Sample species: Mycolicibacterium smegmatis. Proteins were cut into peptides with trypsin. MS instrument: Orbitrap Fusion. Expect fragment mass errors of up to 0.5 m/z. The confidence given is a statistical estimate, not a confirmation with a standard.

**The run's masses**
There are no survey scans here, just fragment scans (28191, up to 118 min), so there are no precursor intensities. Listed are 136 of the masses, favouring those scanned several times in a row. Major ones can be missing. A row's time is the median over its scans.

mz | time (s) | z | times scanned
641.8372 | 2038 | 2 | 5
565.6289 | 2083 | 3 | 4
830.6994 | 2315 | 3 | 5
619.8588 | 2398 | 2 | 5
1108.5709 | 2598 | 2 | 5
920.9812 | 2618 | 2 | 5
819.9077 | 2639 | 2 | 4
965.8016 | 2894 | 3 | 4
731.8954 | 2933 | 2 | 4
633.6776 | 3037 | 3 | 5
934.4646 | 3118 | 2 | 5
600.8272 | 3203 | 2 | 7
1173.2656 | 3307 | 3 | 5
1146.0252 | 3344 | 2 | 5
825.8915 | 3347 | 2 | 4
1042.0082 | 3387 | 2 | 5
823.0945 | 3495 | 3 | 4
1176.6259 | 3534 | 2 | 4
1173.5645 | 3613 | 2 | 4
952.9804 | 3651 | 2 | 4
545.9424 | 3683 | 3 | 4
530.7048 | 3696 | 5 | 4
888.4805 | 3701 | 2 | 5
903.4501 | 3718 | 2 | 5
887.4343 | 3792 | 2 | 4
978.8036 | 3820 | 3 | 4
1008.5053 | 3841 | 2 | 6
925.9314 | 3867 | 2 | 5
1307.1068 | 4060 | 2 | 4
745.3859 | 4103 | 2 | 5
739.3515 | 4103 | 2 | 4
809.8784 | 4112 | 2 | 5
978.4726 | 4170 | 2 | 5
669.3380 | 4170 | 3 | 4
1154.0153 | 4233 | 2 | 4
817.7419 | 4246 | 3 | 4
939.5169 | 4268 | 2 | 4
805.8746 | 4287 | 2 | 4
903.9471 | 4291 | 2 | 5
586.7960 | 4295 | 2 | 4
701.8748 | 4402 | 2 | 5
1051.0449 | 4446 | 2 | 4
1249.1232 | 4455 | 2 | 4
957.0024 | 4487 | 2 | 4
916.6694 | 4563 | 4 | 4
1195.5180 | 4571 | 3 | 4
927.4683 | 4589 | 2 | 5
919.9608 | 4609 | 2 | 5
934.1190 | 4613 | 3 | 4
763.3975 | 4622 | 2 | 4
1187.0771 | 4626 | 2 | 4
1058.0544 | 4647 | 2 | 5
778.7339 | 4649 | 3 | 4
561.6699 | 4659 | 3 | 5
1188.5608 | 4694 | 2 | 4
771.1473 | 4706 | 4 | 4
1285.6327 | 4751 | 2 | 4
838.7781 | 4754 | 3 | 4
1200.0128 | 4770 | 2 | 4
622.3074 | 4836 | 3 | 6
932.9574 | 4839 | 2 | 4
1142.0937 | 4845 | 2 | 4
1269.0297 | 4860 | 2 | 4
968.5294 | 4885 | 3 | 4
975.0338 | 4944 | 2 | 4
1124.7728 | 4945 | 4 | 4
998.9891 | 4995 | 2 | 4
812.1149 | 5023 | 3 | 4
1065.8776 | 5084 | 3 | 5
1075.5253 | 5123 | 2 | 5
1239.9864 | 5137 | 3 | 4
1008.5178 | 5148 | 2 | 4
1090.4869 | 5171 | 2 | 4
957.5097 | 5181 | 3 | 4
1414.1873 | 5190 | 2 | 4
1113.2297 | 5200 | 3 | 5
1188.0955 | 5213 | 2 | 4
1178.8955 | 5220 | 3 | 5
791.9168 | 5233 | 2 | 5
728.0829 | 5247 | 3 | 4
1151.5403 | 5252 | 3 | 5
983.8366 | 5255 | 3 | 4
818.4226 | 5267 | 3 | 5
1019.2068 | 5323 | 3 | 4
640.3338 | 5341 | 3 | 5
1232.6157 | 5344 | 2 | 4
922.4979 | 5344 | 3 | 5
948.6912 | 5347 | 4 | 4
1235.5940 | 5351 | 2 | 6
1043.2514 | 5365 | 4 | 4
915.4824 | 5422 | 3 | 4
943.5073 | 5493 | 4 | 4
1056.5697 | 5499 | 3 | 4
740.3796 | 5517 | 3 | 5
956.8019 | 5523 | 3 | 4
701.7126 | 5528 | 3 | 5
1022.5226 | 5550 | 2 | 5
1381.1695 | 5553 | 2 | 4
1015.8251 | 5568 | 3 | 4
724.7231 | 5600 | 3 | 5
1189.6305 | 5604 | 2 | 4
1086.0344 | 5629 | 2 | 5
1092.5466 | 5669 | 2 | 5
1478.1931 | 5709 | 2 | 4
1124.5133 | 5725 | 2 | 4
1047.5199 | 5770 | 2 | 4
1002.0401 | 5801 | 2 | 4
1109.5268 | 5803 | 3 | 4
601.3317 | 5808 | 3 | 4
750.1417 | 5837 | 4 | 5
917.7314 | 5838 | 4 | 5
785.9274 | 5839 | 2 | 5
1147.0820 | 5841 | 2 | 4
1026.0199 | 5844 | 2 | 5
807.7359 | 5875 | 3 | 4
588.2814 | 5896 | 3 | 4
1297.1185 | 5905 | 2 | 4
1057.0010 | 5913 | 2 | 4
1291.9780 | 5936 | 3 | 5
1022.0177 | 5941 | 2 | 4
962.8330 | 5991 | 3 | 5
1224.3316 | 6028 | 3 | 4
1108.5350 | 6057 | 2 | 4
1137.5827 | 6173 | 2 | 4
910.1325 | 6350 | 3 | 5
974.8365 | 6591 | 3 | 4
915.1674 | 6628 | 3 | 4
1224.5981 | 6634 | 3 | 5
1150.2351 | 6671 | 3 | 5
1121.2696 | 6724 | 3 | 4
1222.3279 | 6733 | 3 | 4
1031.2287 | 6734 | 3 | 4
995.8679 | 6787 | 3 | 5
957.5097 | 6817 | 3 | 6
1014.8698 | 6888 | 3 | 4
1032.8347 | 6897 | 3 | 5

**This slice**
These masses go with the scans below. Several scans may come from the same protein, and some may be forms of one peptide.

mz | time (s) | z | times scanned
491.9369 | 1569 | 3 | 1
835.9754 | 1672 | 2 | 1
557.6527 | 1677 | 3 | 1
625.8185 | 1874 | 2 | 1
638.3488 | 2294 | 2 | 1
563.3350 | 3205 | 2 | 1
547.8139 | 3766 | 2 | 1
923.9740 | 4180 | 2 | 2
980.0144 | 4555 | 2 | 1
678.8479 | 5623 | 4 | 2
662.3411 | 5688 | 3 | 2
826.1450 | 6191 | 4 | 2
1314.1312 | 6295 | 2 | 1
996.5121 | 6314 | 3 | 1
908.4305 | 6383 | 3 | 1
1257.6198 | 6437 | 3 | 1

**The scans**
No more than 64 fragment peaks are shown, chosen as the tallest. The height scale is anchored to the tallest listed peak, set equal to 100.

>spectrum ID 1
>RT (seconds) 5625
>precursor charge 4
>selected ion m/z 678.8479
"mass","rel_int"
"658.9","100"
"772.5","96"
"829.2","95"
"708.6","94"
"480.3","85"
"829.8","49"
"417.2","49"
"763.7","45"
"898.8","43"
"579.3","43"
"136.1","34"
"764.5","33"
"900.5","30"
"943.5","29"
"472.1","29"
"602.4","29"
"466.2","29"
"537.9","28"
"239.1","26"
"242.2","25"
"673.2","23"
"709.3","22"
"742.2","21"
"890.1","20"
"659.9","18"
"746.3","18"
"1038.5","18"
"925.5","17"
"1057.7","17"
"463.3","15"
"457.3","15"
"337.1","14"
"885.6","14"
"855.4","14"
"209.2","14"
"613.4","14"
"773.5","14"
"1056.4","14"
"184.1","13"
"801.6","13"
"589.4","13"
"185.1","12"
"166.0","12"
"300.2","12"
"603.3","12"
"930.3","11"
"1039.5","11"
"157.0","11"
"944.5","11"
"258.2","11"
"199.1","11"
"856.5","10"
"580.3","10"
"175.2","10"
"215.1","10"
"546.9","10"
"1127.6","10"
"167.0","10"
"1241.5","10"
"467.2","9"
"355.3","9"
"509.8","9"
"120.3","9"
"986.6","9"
Peak labels:
| m/z | ion |
|---|---|
| 658.9 | y12++ |
| 772.5 | y14++ |
| 829.2 | y15++ |
| 708.6 | y13++ |
| 480.3 | y9++ |
| 417.2 | y4+ |
| 579.3 | b5+ |
| 136.1 | imm Y |
| 943.5 | b8+ |
| 602.4 | y11++ |
| 466.2 | b4+ |
| 537.9 | y10++ |
| 742.2 | b6+ |
| 746.3 | y7+ or b13-H2O++ |
| 1038.5 | b9-H2O+ |
| 925.5 | b8-H2O+ |
| 337.1 | b3+ |
| 885.6 | y16++ |
| 209.2 | b2+ or y4++ |
| 1056.4 | b9+ or y10-H2O+ |
| 944.5 | b8+ isotope |
| 580.3 | b5+ isotope |
| 175.2 | y1+ |
| 215.1 | y2-NH3+ |
| 467.2 | b4+ isotope |
Putative peptide: AHQEIYNSLLQVLEDGRLTDGQGR
Confidence: confident, 99%
Lower-ranked matches: none found
From: ATP-dependent Clp protease ATP-binding subunit ClpC1 (clpC1, A0R574)

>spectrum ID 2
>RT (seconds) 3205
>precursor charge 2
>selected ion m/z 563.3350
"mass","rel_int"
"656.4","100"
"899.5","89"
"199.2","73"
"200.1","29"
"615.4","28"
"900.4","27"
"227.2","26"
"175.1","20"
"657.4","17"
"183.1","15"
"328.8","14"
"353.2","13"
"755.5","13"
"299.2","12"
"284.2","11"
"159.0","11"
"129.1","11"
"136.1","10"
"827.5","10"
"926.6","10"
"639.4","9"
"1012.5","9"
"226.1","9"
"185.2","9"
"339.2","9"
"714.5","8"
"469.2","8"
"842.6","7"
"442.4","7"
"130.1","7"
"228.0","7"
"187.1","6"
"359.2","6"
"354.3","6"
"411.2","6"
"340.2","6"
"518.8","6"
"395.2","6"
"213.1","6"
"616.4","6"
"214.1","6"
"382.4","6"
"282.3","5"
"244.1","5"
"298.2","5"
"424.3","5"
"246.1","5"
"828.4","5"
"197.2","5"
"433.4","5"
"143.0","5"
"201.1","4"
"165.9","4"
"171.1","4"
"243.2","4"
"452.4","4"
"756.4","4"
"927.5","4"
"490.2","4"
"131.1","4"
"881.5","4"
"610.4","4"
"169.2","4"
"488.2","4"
Peak labels:
| m/z | ion |
|---|---|
| 656.4 | y6+ |
| 899.5 | y9+ |
| 199.2 | a2+ |
| 900.4 | y9+ isotope |
| 227.2 | b2+ |
| 175.1 | y1+ |
| 657.4 | y6+ isotope |
| 328.8 | y6++ |
| 353.2 | b4-H2O+ |
| 755.5 | y7+ |
| 284.2 | b3+ |
| 639.4 | y6-NH3+ |
| 1012.5 | y10+ |
| 842.6 | y8+ |
| 442.4 | a5+ |
| 359.2 | y3+ |
| 246.1 | y2+ |
| 452.4 | b5-H2O+ |
| 756.4 | y7+ isotope |
| 881.5 | y9-H2O+ |
| 610.4 | a7+ |
| 488.2 | y4+ |
Putative peptide: LLGSVPAEIAR
Confidence: confident, 99%
Lower-ranked matches: none found
From: Universal stress protein family protein, putative (MSMEG_3308, A0QXH9)

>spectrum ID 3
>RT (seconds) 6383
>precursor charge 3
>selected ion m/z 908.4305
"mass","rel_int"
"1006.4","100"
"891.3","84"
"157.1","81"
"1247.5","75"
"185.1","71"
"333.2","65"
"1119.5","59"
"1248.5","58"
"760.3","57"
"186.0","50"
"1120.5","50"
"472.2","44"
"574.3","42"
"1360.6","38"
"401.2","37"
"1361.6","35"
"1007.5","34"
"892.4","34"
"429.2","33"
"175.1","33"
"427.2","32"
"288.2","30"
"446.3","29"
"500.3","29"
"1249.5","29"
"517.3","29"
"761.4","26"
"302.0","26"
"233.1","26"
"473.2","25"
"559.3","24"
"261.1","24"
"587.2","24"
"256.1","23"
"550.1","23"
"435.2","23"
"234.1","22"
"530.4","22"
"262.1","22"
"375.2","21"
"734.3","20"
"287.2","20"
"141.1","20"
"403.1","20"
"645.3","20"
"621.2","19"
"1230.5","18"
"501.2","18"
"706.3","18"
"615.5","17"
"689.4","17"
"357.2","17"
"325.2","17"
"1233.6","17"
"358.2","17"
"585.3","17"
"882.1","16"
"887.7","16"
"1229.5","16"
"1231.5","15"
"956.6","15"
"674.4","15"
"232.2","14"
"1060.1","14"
Peak labels:
| m/z | ion |
|---|---|
| 1006.4 | y8+ |
| 891.3 | y7+ |
| 157.1 | y1-H2O+ or a2+ |
| 1247.5 | y10+ |
| 185.1 | b2+ |
| 1119.5 | y9+ |
| 1248.5 | y10+ isotope |
| 760.3 | y6+ |
| 1120.5 | y9+ isotope |
| 574.3 | y4+ |
| 1360.6 | y11+ |
| 1361.6 | y11+ isotope |
| 1007.5 | y8+ isotope |
| 892.4 | y7+ isotope |
| 175.1 | y1+ |
| 427.2 | y3+ |
| 446.3 | y7++ |
| 500.3 | b5-NH3+ |
| 517.3 | b5+ |
| 761.4 | y6+ isotope |
| 256.1 | b3+ |
| 1230.5 | y10-NH3+ |
| 1229.5 | y10-H2O+ |
| 1231.5 | y10-NH3+ isotope |
Putative peptide: ALANFLFGDDDALIQIDMGEFHDR
Confidence: confident, 99%
Lower-ranked matches: none found
From: ATP-dependent Clp protease ATP-binding subunit ClpC1 (clpC1, A0R574)

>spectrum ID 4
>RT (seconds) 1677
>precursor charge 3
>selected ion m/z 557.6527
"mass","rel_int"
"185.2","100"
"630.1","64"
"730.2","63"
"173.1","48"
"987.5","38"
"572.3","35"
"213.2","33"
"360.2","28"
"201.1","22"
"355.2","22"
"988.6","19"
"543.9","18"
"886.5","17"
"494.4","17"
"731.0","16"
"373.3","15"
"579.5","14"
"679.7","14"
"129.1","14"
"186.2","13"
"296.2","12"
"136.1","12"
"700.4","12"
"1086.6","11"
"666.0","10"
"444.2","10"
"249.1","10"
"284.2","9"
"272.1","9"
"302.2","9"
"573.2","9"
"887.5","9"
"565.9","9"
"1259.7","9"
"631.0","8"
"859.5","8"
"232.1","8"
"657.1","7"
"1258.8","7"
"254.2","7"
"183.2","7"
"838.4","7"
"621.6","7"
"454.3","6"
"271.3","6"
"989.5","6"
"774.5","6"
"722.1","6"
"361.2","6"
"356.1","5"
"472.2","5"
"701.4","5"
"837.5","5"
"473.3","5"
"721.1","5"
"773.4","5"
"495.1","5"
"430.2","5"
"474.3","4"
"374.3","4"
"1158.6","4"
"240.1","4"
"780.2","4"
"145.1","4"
Peak labels:
| m/z | ion |
|---|---|
| 185.2 | a2+ |
| 630.1 | y12++ |
| 730.2 | y14++ |
| 987.5 | y9+ |
| 572.3 | y5+ |
| 213.2 | b2+ |
| 360.2 | y3+ |
| 988.6 | y9+ isotope |
| 543.9 | y10++ |
| 886.5 | y8+ |
| 494.4 | y9++ |
| 579.5 | y11++ |
| 679.7 | y13++ |
| 129.1 | y1-H2O+ |
| 296.2 | b3-H2O+ |
| 700.4 | y6+ |
| 1086.6 | y10+ |
| 444.2 | y8++ |
| 573.2 | y5+ isotope |
| 887.5 | y8+ isotope |
| 1258.8 | y12+ |
| 361.2 | y3+ isotope |
| 701.4 | y6+ isotope |
Putative peptide: LVTVTAVTGEKPDGRK
Confidence: confident, 99%
Lower-ranked matches: none found
From: Acyl-CoA dehydrogenase FadE19 (MSMEI_4598, I7GDZ5)

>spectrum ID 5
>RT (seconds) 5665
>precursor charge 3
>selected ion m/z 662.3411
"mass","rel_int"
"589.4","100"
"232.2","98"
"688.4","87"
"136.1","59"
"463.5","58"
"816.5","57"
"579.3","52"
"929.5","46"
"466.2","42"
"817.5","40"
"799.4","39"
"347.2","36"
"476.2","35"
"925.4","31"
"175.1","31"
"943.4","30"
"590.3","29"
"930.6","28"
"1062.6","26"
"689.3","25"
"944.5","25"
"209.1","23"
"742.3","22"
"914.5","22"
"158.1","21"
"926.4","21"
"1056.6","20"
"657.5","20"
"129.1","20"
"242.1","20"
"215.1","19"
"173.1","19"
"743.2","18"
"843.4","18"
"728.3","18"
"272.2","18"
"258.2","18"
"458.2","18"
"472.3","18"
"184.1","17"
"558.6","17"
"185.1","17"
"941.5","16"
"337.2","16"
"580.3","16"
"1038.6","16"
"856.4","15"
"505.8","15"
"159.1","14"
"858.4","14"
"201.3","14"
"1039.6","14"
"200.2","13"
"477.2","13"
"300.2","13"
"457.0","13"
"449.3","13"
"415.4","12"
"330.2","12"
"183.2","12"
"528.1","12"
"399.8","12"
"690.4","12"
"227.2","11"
Against scan 1, this peptide measures about 727.36 Da lighter. The peaks in common include that scan's b3+, b4+, b5+, b8+ and y1+.
Peak labels:
| m/z | ion |
|---|---|
| 589.4 | y5+ |
| 232.2 | y2+ |
| 688.4 | y6+ |
| 136.1 | imm Y |
| 816.5 | y7+ |
| 579.3 | b5+ |
| 929.5 | y8+ |
| 466.2 | b4+ |
| 799.4 | y7-NH3+ |
| 347.2 | y3+ |
| 476.2 | y4+ |
| 175.1 | y1+ |
| 943.4 | b8+ |
| 590.3 | y5+ isotope |
| 930.6 | y8+ isotope |
| 689.3 | y6+ isotope |
| 209.1 | b2+ |
| 158.1 | y1-NH3+ |
| 1056.6 | b9+ |
| 215.1 | y2-NH3+ |
| 458.2 | y4-H2O+ |
| 472.3 | b8++ |
| 337.2 | b3+ |
| 580.3 | b5+ isotope |
| 856.4 | b7+ |
| 477.2 | y4+ isotope |
| 330.2 | y3-NH3+ |
Putative peptide: AHQEIYNSLLQVLEDGR
Confidence: confident, 99%
Lower-ranked matches: none found
From: ATP-dependent Clp protease ATP-binding subunit ClpC1 (clpC1, A0R574)

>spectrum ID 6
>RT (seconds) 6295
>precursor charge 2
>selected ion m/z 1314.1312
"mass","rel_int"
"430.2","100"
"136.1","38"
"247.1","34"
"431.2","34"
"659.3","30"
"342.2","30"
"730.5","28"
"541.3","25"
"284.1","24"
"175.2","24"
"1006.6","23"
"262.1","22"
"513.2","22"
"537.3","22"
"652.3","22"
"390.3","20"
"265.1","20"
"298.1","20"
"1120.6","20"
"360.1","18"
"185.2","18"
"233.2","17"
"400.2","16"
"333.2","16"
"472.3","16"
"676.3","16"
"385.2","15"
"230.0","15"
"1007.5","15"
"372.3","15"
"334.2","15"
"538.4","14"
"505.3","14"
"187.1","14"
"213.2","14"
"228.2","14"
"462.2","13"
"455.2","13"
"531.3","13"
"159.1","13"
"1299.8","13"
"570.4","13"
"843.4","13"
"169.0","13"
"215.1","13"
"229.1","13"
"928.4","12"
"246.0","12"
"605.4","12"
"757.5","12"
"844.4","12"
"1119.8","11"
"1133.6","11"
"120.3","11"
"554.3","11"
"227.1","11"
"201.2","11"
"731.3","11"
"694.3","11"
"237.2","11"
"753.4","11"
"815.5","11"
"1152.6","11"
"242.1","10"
Peak labels:
| m/z | ion |
|---|---|
| 430.2 | y4+ |
| 247.1 | b2-H2O+ |
| 431.2 | y4+ isotope |
| 659.3 | y6+ |
| 730.5 | y7+ |
| 541.3 | y5-NH3+ |
| 1006.6 | y9+ |
| 262.1 | y2+ |
| 265.1 | b2+ |
| 360.1 | b3-H2O+ |
| 333.2 | y3+ |
| 676.3 | b7-H2O+ |
| 1007.5 | y9+ isotope |
| 843.4 | y8+ |
| 605.4 | b6-H2O+ |
| 731.3 | y7+ isotope |
| 694.3 | b7+ |
| 237.2 | a2+ |
| 1152.6 | y10-NH3+ |
Putative peptide: YTLTSGAPYEFDLYYLATQPADK
Confidence: probable, 90%
Lower-ranked matches: none found
From: Uncharacterized protein (MSMEI_2908, I7G129)

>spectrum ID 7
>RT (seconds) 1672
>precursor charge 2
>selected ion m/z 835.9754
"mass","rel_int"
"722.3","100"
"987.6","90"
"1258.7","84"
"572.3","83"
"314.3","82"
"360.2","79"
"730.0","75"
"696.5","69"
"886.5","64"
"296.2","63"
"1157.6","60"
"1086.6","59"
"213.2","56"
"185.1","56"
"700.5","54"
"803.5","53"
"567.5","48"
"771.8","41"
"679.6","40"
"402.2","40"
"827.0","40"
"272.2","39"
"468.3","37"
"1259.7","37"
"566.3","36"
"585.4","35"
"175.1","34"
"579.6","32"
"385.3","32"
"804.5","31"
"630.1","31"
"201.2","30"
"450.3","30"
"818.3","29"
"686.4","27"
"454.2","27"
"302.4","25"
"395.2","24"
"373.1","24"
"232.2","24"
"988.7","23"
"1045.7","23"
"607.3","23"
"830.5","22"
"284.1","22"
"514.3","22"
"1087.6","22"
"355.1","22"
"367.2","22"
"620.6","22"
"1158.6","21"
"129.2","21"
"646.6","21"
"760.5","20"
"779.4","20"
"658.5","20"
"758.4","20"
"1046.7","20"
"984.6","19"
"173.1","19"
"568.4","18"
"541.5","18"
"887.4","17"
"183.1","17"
The same neutral mass as scan 4, at another charge and at about the same time. Shared peaks include scan 4's y8+, y9+, y10+, y11++, y12+, y12++, y13++ and y14++.
Peak labels:
| m/z | ion |
|---|---|
| 987.6 | y9+ |
| 1258.7 | y12+ |
| 572.3 | y5+ |
| 314.3 | b3+ |
| 360.2 | y3+ |
| 730.0 | y14++ |
| 886.5 | y8+ |
| 296.2 | b3-H2O+ |
| 1157.6 | y11+ |
| 1086.6 | y10+ |
| 213.2 | b2+ |
| 185.1 | a2+ |
| 700.5 | y6+ |
| 567.5 | b6-H2O+ |
| 679.6 | y13++ |
| 827.0 | precursor-H2O++ |
| 1259.7 | y12+ isotope |
| 585.4 | b6+ |
| 579.6 | y11++ |
| 385.3 | a4+ |
| 630.1 | y12++ |
| 395.2 | b4-H2O+ |
| 988.7 | y9+ isotope |
| 514.3 | b5+ |
| 1087.6 | y10+ isotope |
| 1158.6 | y11+ isotope |
| 129.2 | y1-H2O+ |
| 779.4 | y15++ |
| 568.4 | b6-H2O+ isotope |
| 887.4 | y8+ isotope |
Putative peptide: LVTVTAVTGEKPDGRK
Confidence: confident, 99%
Lower-ranked matches: none found
From: Acyl-CoA dehydrogenase FadE19 (MSMEI_4598, I7GDZ5)

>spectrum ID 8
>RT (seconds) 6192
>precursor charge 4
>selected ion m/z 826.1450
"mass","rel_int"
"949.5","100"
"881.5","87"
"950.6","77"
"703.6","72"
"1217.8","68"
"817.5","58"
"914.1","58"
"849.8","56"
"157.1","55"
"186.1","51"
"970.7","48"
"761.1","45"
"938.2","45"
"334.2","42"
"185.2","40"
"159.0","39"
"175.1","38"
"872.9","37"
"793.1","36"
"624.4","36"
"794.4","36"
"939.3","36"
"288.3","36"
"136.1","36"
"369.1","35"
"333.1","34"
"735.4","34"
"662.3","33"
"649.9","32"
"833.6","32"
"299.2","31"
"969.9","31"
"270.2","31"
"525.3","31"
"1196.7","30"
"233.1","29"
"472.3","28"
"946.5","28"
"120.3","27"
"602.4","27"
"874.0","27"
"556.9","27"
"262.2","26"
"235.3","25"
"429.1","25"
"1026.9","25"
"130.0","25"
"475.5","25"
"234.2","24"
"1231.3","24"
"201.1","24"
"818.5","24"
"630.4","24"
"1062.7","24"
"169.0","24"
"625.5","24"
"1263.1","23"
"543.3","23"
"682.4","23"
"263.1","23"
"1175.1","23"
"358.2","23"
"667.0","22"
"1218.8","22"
Against scan 3, this peptide measures about 578.28 Da heavier. Recurring here: scan 3's b2+ and y1+. Shifted by that mass, divided by the ion's charge: that scan's y7++ to 735.4 (y12++ here).
Peak labels:
| m/z | ion |
|---|---|
| 949.5 | b9+ |
| 950.6 | b9+ isotope |
| 849.8 | y14++ |
| 157.1 | a2+ or y1-H2O+ |
| 185.2 | b2+ |
| 175.1 | y1+ |
| 333.1 | y3+ |
| 735.4 | y12++ |
| 969.9 | y16++ |
| 120.3 | imm F |
| 602.4 | a6+ |
| 262.2 | y2+ |
| 1026.9 | y17++ |
| 475.5 | b9++ |
| 630.4 | b6+ |
| 1263.1 | y22++ |
| 682.4 | b13++ |
Putative peptide: ALANFLFGDDDALIQIDM[+15.9949]GEFHDRFTASR
Confidence: confident, 99%
Lower-ranked matches: none found
From: ATP-dependent Clp protease ATP-binding subunit ClpC1 (clpC1, A0R574)

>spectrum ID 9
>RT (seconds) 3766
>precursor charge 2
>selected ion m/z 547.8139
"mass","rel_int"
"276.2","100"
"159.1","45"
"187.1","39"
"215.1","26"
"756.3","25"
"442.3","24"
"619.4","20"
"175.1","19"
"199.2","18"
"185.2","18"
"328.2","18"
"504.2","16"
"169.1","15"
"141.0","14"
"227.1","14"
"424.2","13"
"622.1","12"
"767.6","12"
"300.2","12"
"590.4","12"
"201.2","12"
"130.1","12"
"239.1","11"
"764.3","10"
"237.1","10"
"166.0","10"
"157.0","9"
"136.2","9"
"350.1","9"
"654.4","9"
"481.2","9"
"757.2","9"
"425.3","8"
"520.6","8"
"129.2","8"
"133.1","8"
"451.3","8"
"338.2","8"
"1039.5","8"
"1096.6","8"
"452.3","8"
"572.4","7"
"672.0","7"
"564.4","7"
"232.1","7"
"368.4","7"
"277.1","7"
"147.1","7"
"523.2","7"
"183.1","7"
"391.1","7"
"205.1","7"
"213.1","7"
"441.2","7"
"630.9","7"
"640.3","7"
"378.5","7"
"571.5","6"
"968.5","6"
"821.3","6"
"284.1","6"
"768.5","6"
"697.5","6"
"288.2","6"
Peak labels:
| m/z | ion |
|---|---|
| 187.1 | a2+ |
| 215.1 | b2+ |
| 442.3 | y4+ |
| 328.2 | b3+ |
| 767.6 | y7+ |
| 300.2 | a3+ |
| 654.4 | y6+ |
| 133.1 | y1+ |
| 523.2 | y5-H2O+ |
| 441.2 | b4+ |
| 768.5 | y7+ isotope |
| 288.2 | y3-NH3+ |
Putative peptide: VDILIVHTAN
Confidence: confident, 99%
Lower-ranked matches: none found
From: Universal stress protein family protein, putative (MSMEG_3308, A0QXH9)

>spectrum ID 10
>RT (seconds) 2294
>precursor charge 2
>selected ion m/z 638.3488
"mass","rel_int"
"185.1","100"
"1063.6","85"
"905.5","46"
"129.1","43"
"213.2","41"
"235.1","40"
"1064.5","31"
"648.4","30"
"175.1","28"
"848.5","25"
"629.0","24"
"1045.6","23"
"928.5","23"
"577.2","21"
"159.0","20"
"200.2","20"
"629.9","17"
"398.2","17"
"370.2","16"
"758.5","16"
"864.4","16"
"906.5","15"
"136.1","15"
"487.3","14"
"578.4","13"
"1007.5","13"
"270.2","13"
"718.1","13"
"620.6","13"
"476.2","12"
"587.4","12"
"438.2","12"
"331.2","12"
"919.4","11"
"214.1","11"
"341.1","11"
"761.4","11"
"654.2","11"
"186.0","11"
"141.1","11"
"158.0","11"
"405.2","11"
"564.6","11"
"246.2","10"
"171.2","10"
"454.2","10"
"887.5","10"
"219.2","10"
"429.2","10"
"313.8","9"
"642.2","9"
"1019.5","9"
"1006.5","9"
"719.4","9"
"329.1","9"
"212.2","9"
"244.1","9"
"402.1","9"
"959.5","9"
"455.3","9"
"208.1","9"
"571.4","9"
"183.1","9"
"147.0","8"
Peak labels:
| m/z | ion |
|---|---|
| 185.1 | a2+ |
| 1063.6 | y11+ |
| 905.5 | y9+ |
| 213.2 | b2+ |
| 1064.5 | y11+ isotope |
| 648.4 | y6+ |
| 175.1 | y1+ |
| 848.5 | y8+ |
| 577.2 | y5+ |
| 906.5 | y9+ isotope |
| 487.3 | a6+ |
| 270.2 | b3+ |
| 476.2 | y4+ |
| 761.4 | y7+ |
| 405.2 | y3+ |
| 887.5 | y9-H2O+ |
| 1006.5 | y10+ |
Putative peptide: VLGTGSIATATER
Confidence: confident, 99%
Lower-ranked matches: none found
From: Copper oxidase (MSMEI_3639, I7G3H1)

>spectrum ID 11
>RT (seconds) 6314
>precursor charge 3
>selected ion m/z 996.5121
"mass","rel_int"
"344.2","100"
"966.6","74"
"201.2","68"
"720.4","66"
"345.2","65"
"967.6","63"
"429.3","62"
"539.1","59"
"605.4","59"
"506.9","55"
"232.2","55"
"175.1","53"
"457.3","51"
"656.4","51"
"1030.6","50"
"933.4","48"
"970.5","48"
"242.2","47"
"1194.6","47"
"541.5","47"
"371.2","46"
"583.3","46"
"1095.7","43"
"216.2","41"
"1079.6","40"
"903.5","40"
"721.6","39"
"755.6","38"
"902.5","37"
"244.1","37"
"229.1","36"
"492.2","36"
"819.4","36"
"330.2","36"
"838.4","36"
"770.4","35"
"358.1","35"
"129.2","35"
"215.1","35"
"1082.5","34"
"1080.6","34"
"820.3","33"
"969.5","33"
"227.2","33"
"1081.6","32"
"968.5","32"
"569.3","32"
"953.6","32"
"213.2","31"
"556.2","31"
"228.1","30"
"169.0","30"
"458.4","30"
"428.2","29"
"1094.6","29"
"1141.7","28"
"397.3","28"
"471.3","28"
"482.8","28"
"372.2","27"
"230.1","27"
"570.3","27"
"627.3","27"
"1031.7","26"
Peak labels:
| m/z | ion |
|---|---|
| 344.2 | b3+ |
| 966.6 | y8+ |
| 201.2 | a2+ |
| 720.4 | y6+ |
| 345.2 | y3+ |
| 605.4 | y5+ |
| 232.2 | y2+ |
| 175.1 | y1+ |
| 457.3 | b4+ |
| 1194.6 | b10+ |
| 541.5 | b9++ |
| 721.6 | y6+ isotope |
| 229.1 | b2+ |
| 492.2 | y4+ |
| 819.4 | y7+ |
| 953.6 | b8+ |
| 1094.6 | y9+ |
Putative peptide: IDDIIVFHQLTQDEIIQM[+15.9949]VDLM[+15.9949]IGR
Confidence: confident, 99%
Lower-ranked matches: none found
From: ATP-dependent Clp protease ATP-binding subunit ClpC1 (clpC1, A0R574)

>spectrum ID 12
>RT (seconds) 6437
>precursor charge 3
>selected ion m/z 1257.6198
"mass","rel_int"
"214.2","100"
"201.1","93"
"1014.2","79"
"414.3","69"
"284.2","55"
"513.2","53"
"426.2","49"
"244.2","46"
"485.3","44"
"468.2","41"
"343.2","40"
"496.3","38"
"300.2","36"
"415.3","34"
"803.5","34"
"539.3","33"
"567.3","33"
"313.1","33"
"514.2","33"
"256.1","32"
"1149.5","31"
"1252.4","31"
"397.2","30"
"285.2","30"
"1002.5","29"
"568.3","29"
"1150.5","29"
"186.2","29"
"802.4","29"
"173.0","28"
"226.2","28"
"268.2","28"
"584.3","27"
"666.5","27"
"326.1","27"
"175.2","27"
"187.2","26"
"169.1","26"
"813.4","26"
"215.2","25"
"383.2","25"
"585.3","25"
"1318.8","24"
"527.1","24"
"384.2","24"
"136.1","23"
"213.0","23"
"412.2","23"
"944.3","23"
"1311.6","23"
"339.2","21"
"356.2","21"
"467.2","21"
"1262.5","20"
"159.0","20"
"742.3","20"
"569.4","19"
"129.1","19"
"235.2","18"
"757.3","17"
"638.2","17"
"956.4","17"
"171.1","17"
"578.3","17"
Peak labels:
| m/z | ion |
|---|---|
| 214.2 | y2-H2O+ |
| 201.1 | b2+ |
| 1014.2 | b19++ |
| 414.3 | b4+ |
| 513.2 | b5+ |
| 426.2 | y4+ |
| 485.3 | a5+ |
| 496.3 | b5-NH3+ |
| 300.2 | b3+ |
| 567.3 | b6-NH3+ |
| 1149.5 | y11+ |
| 1002.5 | y10+ |
| 802.4 | y8+ |
| 173.0 | a2+ |
| 584.3 | b6+ |
| 175.2 | y1+ |
| 1311.6 | b24++ or y24++ |
| 1262.5 | y12+ |
| 159.0 | imm W |
| 956.4 | b18++ |
Putative peptide: AEVNVAPDAPWVFETTLADPQWAIFTVSSTTHGGR
Confidence: probable, 90%
Lower-ranked matches: none found
From: Uncharacterized protein (MSMEI_2908, I7G129)

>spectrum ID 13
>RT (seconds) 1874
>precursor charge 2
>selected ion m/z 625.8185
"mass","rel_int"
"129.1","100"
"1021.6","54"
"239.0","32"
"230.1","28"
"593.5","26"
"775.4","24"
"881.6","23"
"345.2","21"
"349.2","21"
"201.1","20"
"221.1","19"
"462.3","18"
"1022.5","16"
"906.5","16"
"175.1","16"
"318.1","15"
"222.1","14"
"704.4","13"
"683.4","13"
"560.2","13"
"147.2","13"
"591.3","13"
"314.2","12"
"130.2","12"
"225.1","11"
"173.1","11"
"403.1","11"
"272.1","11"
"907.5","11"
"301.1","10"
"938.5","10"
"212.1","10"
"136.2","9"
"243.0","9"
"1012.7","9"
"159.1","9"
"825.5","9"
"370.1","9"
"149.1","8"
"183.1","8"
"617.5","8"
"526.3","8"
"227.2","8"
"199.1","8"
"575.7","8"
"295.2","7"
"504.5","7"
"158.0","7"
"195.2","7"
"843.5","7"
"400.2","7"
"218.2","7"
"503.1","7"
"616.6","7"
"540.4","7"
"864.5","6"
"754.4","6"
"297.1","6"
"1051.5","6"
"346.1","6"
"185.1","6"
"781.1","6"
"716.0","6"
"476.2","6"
Peak labels:
| m/z | ion |
|---|---|
| 129.1 | y1-H2O+ |
| 1021.6 | y9+ |
| 230.1 | b2+ |
| 775.4 | y7+ |
| 345.2 | b3+ |
| 349.2 | y3+ |
| 462.3 | y4+ |
| 1022.5 | y9+ isotope |
| 906.5 | y8+ |
| 704.4 | y6+ |
| 147.2 | y1+ |
| 591.3 | y5+ |
| 907.5 | y8+ isotope |
| 212.1 | b2-H2O+ |
| 476.2 | b4+ |
Putative peptide: TKDMALELSDK
Confidence: confident, 99%
Lower-ranked matches: none found
From: ATP-dependent Clp protease ATP-binding subunit ClpC1 (clpC1, A0R574)

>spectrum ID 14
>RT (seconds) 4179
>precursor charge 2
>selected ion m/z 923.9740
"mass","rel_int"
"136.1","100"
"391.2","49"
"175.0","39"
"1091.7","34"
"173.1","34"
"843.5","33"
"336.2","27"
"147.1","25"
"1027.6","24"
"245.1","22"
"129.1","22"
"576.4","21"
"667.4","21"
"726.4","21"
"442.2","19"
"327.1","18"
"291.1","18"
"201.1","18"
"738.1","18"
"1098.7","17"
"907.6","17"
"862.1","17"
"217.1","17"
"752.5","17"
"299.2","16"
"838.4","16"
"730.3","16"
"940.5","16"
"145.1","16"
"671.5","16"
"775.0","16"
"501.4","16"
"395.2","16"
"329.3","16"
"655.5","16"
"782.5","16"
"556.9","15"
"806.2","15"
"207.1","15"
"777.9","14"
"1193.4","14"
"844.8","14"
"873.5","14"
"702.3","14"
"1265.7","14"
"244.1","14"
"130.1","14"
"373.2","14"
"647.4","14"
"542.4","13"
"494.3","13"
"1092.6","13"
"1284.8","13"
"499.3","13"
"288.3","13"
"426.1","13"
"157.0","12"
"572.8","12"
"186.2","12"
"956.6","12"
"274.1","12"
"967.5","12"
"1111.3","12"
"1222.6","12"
Peak labels:
| m/z | ion |
|---|---|
| 136.1 | imm Y |
| 391.2 | y3+ |
| 1091.7 | y10+ |
| 173.1 | b2+ |
| 336.2 | b3+ |
| 147.1 | y1+ |
| 129.1 | y1-H2O+ |
| 576.4 | y5+ |
| 667.4 | b6-H2O+ |
| 907.6 | y8+ |
| 940.5 | b9+ |
| 145.1 | a2+ |
| 501.4 | y4-H2O+ |
| 873.5 | y16++ |
| 373.2 | y3-H2O+ |
| 647.4 | y6+ |
| 1092.6 | y10+ isotope |
| 499.3 | b4+ |
Putative peptide: TAYYDAAALM[+15.9949]LAGKPFK
Confidence: confident, 99%
Lower-ranked matches: none found
From: Acyl-CoA dehydrogenase FadE19 (MSMEI_4598, I7GDZ5)

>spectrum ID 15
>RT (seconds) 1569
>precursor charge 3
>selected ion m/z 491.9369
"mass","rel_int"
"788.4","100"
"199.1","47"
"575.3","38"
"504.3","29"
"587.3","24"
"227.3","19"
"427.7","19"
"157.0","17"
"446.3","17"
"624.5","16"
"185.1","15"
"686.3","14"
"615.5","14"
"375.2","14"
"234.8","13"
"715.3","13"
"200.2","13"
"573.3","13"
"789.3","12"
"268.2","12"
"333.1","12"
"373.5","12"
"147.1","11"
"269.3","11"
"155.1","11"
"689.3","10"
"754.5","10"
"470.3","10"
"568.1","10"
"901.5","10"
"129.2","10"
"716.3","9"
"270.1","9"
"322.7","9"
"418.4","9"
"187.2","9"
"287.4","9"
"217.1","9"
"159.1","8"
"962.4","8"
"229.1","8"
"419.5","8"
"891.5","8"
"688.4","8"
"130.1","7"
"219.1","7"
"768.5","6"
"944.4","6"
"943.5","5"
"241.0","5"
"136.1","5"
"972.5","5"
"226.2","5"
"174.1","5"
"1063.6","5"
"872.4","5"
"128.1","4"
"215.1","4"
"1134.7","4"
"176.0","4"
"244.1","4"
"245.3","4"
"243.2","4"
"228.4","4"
Peak labels:
| m/z | ion |
|---|---|
| 199.1 | a2+ |
| 227.3 | b2+ |
| 446.3 | y7++ |
| 624.5 | y11++ |
| 333.1 | y3+ |
| 147.1 | y1+ |
| 754.5 | y6+ |
| 470.3 | y4+ |
| 568.1 | y10++ |
| 129.2 | y1-H2O+ |
| 962.4 | y8+ |
| 891.5 | y7+ |
| 944.4 | y8-H2O+ |
| 1063.6 | y9+ |
| 1134.7 | y10+ |
Putative peptide: LIIATAHFHHGEK
Confidence: confident, 99%
Lower-ranked matches: none found
From: Universal stress protein family protein, putative (MSMEG_3308, A0QXH9)

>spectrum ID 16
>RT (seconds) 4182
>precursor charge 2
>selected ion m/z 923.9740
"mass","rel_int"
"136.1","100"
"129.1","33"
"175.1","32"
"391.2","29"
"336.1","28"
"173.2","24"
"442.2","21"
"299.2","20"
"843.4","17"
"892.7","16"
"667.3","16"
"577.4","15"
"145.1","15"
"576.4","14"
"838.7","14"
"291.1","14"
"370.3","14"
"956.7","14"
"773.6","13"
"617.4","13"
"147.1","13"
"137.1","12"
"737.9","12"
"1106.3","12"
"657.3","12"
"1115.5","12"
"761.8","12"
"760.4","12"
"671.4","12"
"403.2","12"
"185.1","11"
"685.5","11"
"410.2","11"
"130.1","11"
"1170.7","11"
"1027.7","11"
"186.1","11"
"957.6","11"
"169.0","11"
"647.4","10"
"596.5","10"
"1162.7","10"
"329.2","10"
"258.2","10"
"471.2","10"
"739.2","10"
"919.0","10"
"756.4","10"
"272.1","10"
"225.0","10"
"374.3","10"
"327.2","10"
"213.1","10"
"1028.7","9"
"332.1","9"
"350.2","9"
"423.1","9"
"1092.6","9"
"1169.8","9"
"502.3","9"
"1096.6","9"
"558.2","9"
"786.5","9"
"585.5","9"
The same precursor as scan 14 and at about the same time. The peaks in common include scan 14's b2+, b3+, y1+, y3+, y5+ and y6+.
Peak labels:
| m/z | ion |
|---|---|
| 136.1 | imm Y |
| 129.1 | y1-H2O+ |
| 391.2 | y3+ |
| 336.1 | b3+ |
| 173.2 | b2+ |
| 667.3 | b6-H2O+ |
| 145.1 | a2+ |
| 576.4 | y5+ |
| 617.4 | y12++ |
| 147.1 | y1+ |
| 657.3 | a6+ |
| 760.4 | y7+ |
| 647.4 | y6+ |
| 1162.7 | y11+ |
| 471.2 | a4+ |
| 756.4 | b7+ or y14++ |
| 502.3 | y4-NH3+ |
Putative peptide: TAYYDAAALM[+15.9949]LAGKPFK
Confidence: confident, 99%
Lower-ranked matches: none found
From: Acyl-CoA dehydrogenase FadE19 (MSMEI_4598, I7GDZ5)

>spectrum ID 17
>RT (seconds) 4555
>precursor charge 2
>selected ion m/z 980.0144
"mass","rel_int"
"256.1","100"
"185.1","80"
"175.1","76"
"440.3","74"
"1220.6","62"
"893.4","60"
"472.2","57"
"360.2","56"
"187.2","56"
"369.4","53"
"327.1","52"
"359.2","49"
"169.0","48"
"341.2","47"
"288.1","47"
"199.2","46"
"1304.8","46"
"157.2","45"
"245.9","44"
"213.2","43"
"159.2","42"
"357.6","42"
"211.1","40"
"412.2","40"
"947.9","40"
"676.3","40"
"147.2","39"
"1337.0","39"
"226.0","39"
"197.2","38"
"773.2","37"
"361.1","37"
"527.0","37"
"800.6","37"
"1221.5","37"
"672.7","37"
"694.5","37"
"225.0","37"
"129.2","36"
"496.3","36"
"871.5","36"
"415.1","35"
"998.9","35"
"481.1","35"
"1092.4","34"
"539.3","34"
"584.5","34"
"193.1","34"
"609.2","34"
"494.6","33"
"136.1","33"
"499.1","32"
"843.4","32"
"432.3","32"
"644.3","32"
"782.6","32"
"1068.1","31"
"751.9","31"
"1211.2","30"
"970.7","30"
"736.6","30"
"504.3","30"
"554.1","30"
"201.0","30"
Peak labels:
| m/z | ion |
|---|---|
| 185.1 | b2+ |
| 440.3 | b5+ |
| 1220.6 | y12+ |
| 893.4 | y8+ |
| 157.2 | a2+ |
| 676.3 | y6+ |
| 147.2 | y1+ |
| 1221.5 | y12+ isotope |
| 1092.4 | y10+ |
Putative peptide: IAIAALSVGAAQGC[+57.0215]VDESVK
Confidence: probable, 90%
Lower-ranked matches: none found
From: Acyl-CoA dehydrogenase FadE19 (MSMEI_4598, I7GDZ5)

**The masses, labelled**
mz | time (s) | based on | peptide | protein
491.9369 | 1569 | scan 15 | LIIATAHFHHGEK | Universal stress protein family protein, putative (A0QXH9)
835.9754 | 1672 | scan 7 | LVTVTAVTGEKPDGRK | Acyl-CoA dehydrogenase FadE19 (I7GDZ5)
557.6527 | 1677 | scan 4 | LVTVTAVTGEKPDGRK | Acyl-CoA dehydrogenase FadE19 (I7GDZ5)
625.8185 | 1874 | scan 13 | TKDMALELSDK | clpC1
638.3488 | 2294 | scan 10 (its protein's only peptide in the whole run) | VLGTGSIATATER | Copper oxidase (I7G3H1) (rests on one peptide)
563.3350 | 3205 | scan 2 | LLGSVPAEIAR | Universal stress protein family protein, putative (A0QXH9)
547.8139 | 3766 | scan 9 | VDILIVHTAN | Universal stress protein family protein, putative (A0QXH9)
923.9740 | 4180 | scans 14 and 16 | TAYYDAAALM[+15.9949]LAGKPFK | Acyl-CoA dehydrogenase FadE19 (I7GDZ5)
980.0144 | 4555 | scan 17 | IAIAALSVGAAQGC[+57.0215]VDESVK | Acyl-CoA dehydrogenase FadE19 (I7GDZ5)
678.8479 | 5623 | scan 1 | AHQEIYNSLLQVLEDGRLTDGQGR | clpC1
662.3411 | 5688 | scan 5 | AHQEIYNSLLQVLEDGR | clpC1
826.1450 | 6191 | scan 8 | ALANFLFGDDDALIQIDM[+15.9949]GEFHDRFTASR | clpC1
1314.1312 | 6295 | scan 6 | YTLTSGAPYEFDLYYLATQPADK | Uncharacterized protein (I7G129)
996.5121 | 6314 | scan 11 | IDDIIVFHQLTQDEIIQM[+15.9949]VDLM[+15.9949]IGR | clpC1
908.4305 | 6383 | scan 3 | ALANFLFGDDDALIQIDMGEFHDR | clpC1
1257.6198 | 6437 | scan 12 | AEVNVAPDAPWVFETTLADPQWAIFTVSSTTHGGR | Uncharacterized protein (I7G129)

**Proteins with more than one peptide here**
- Scans 1, 3, 5, 8, 11 and 13: 6 peptides of ATP-dependent Clp protease ATP-binding subunit ClpC1 (clpC1, A0R574). These scans cover residues 565-593, 630-653, 713-737 and 744-754 of its 848 residues.
- Scans 2, 9 and 15: 3 peptides of Universal stress protein family protein, putative (MSMEG_3308, A0QXH9). These scans cover residues 35-47, 139-149 and 153-162 of its 162 residues.
- Scans 4, 7, 14, 16 and 17: 3 peptides of Acyl-CoA dehydrogenase FadE19 (MSMEI_4598, I7GDZ5). These scans cover residues 172-187, 252-271 and 305-321 of its 387 residues.
- Scans 6 and 12: 2 peptides of Uncharacterized protein (MSMEI_2908, I7G129). These scans cover residues 51-73 and 87-121 of its 153 residues.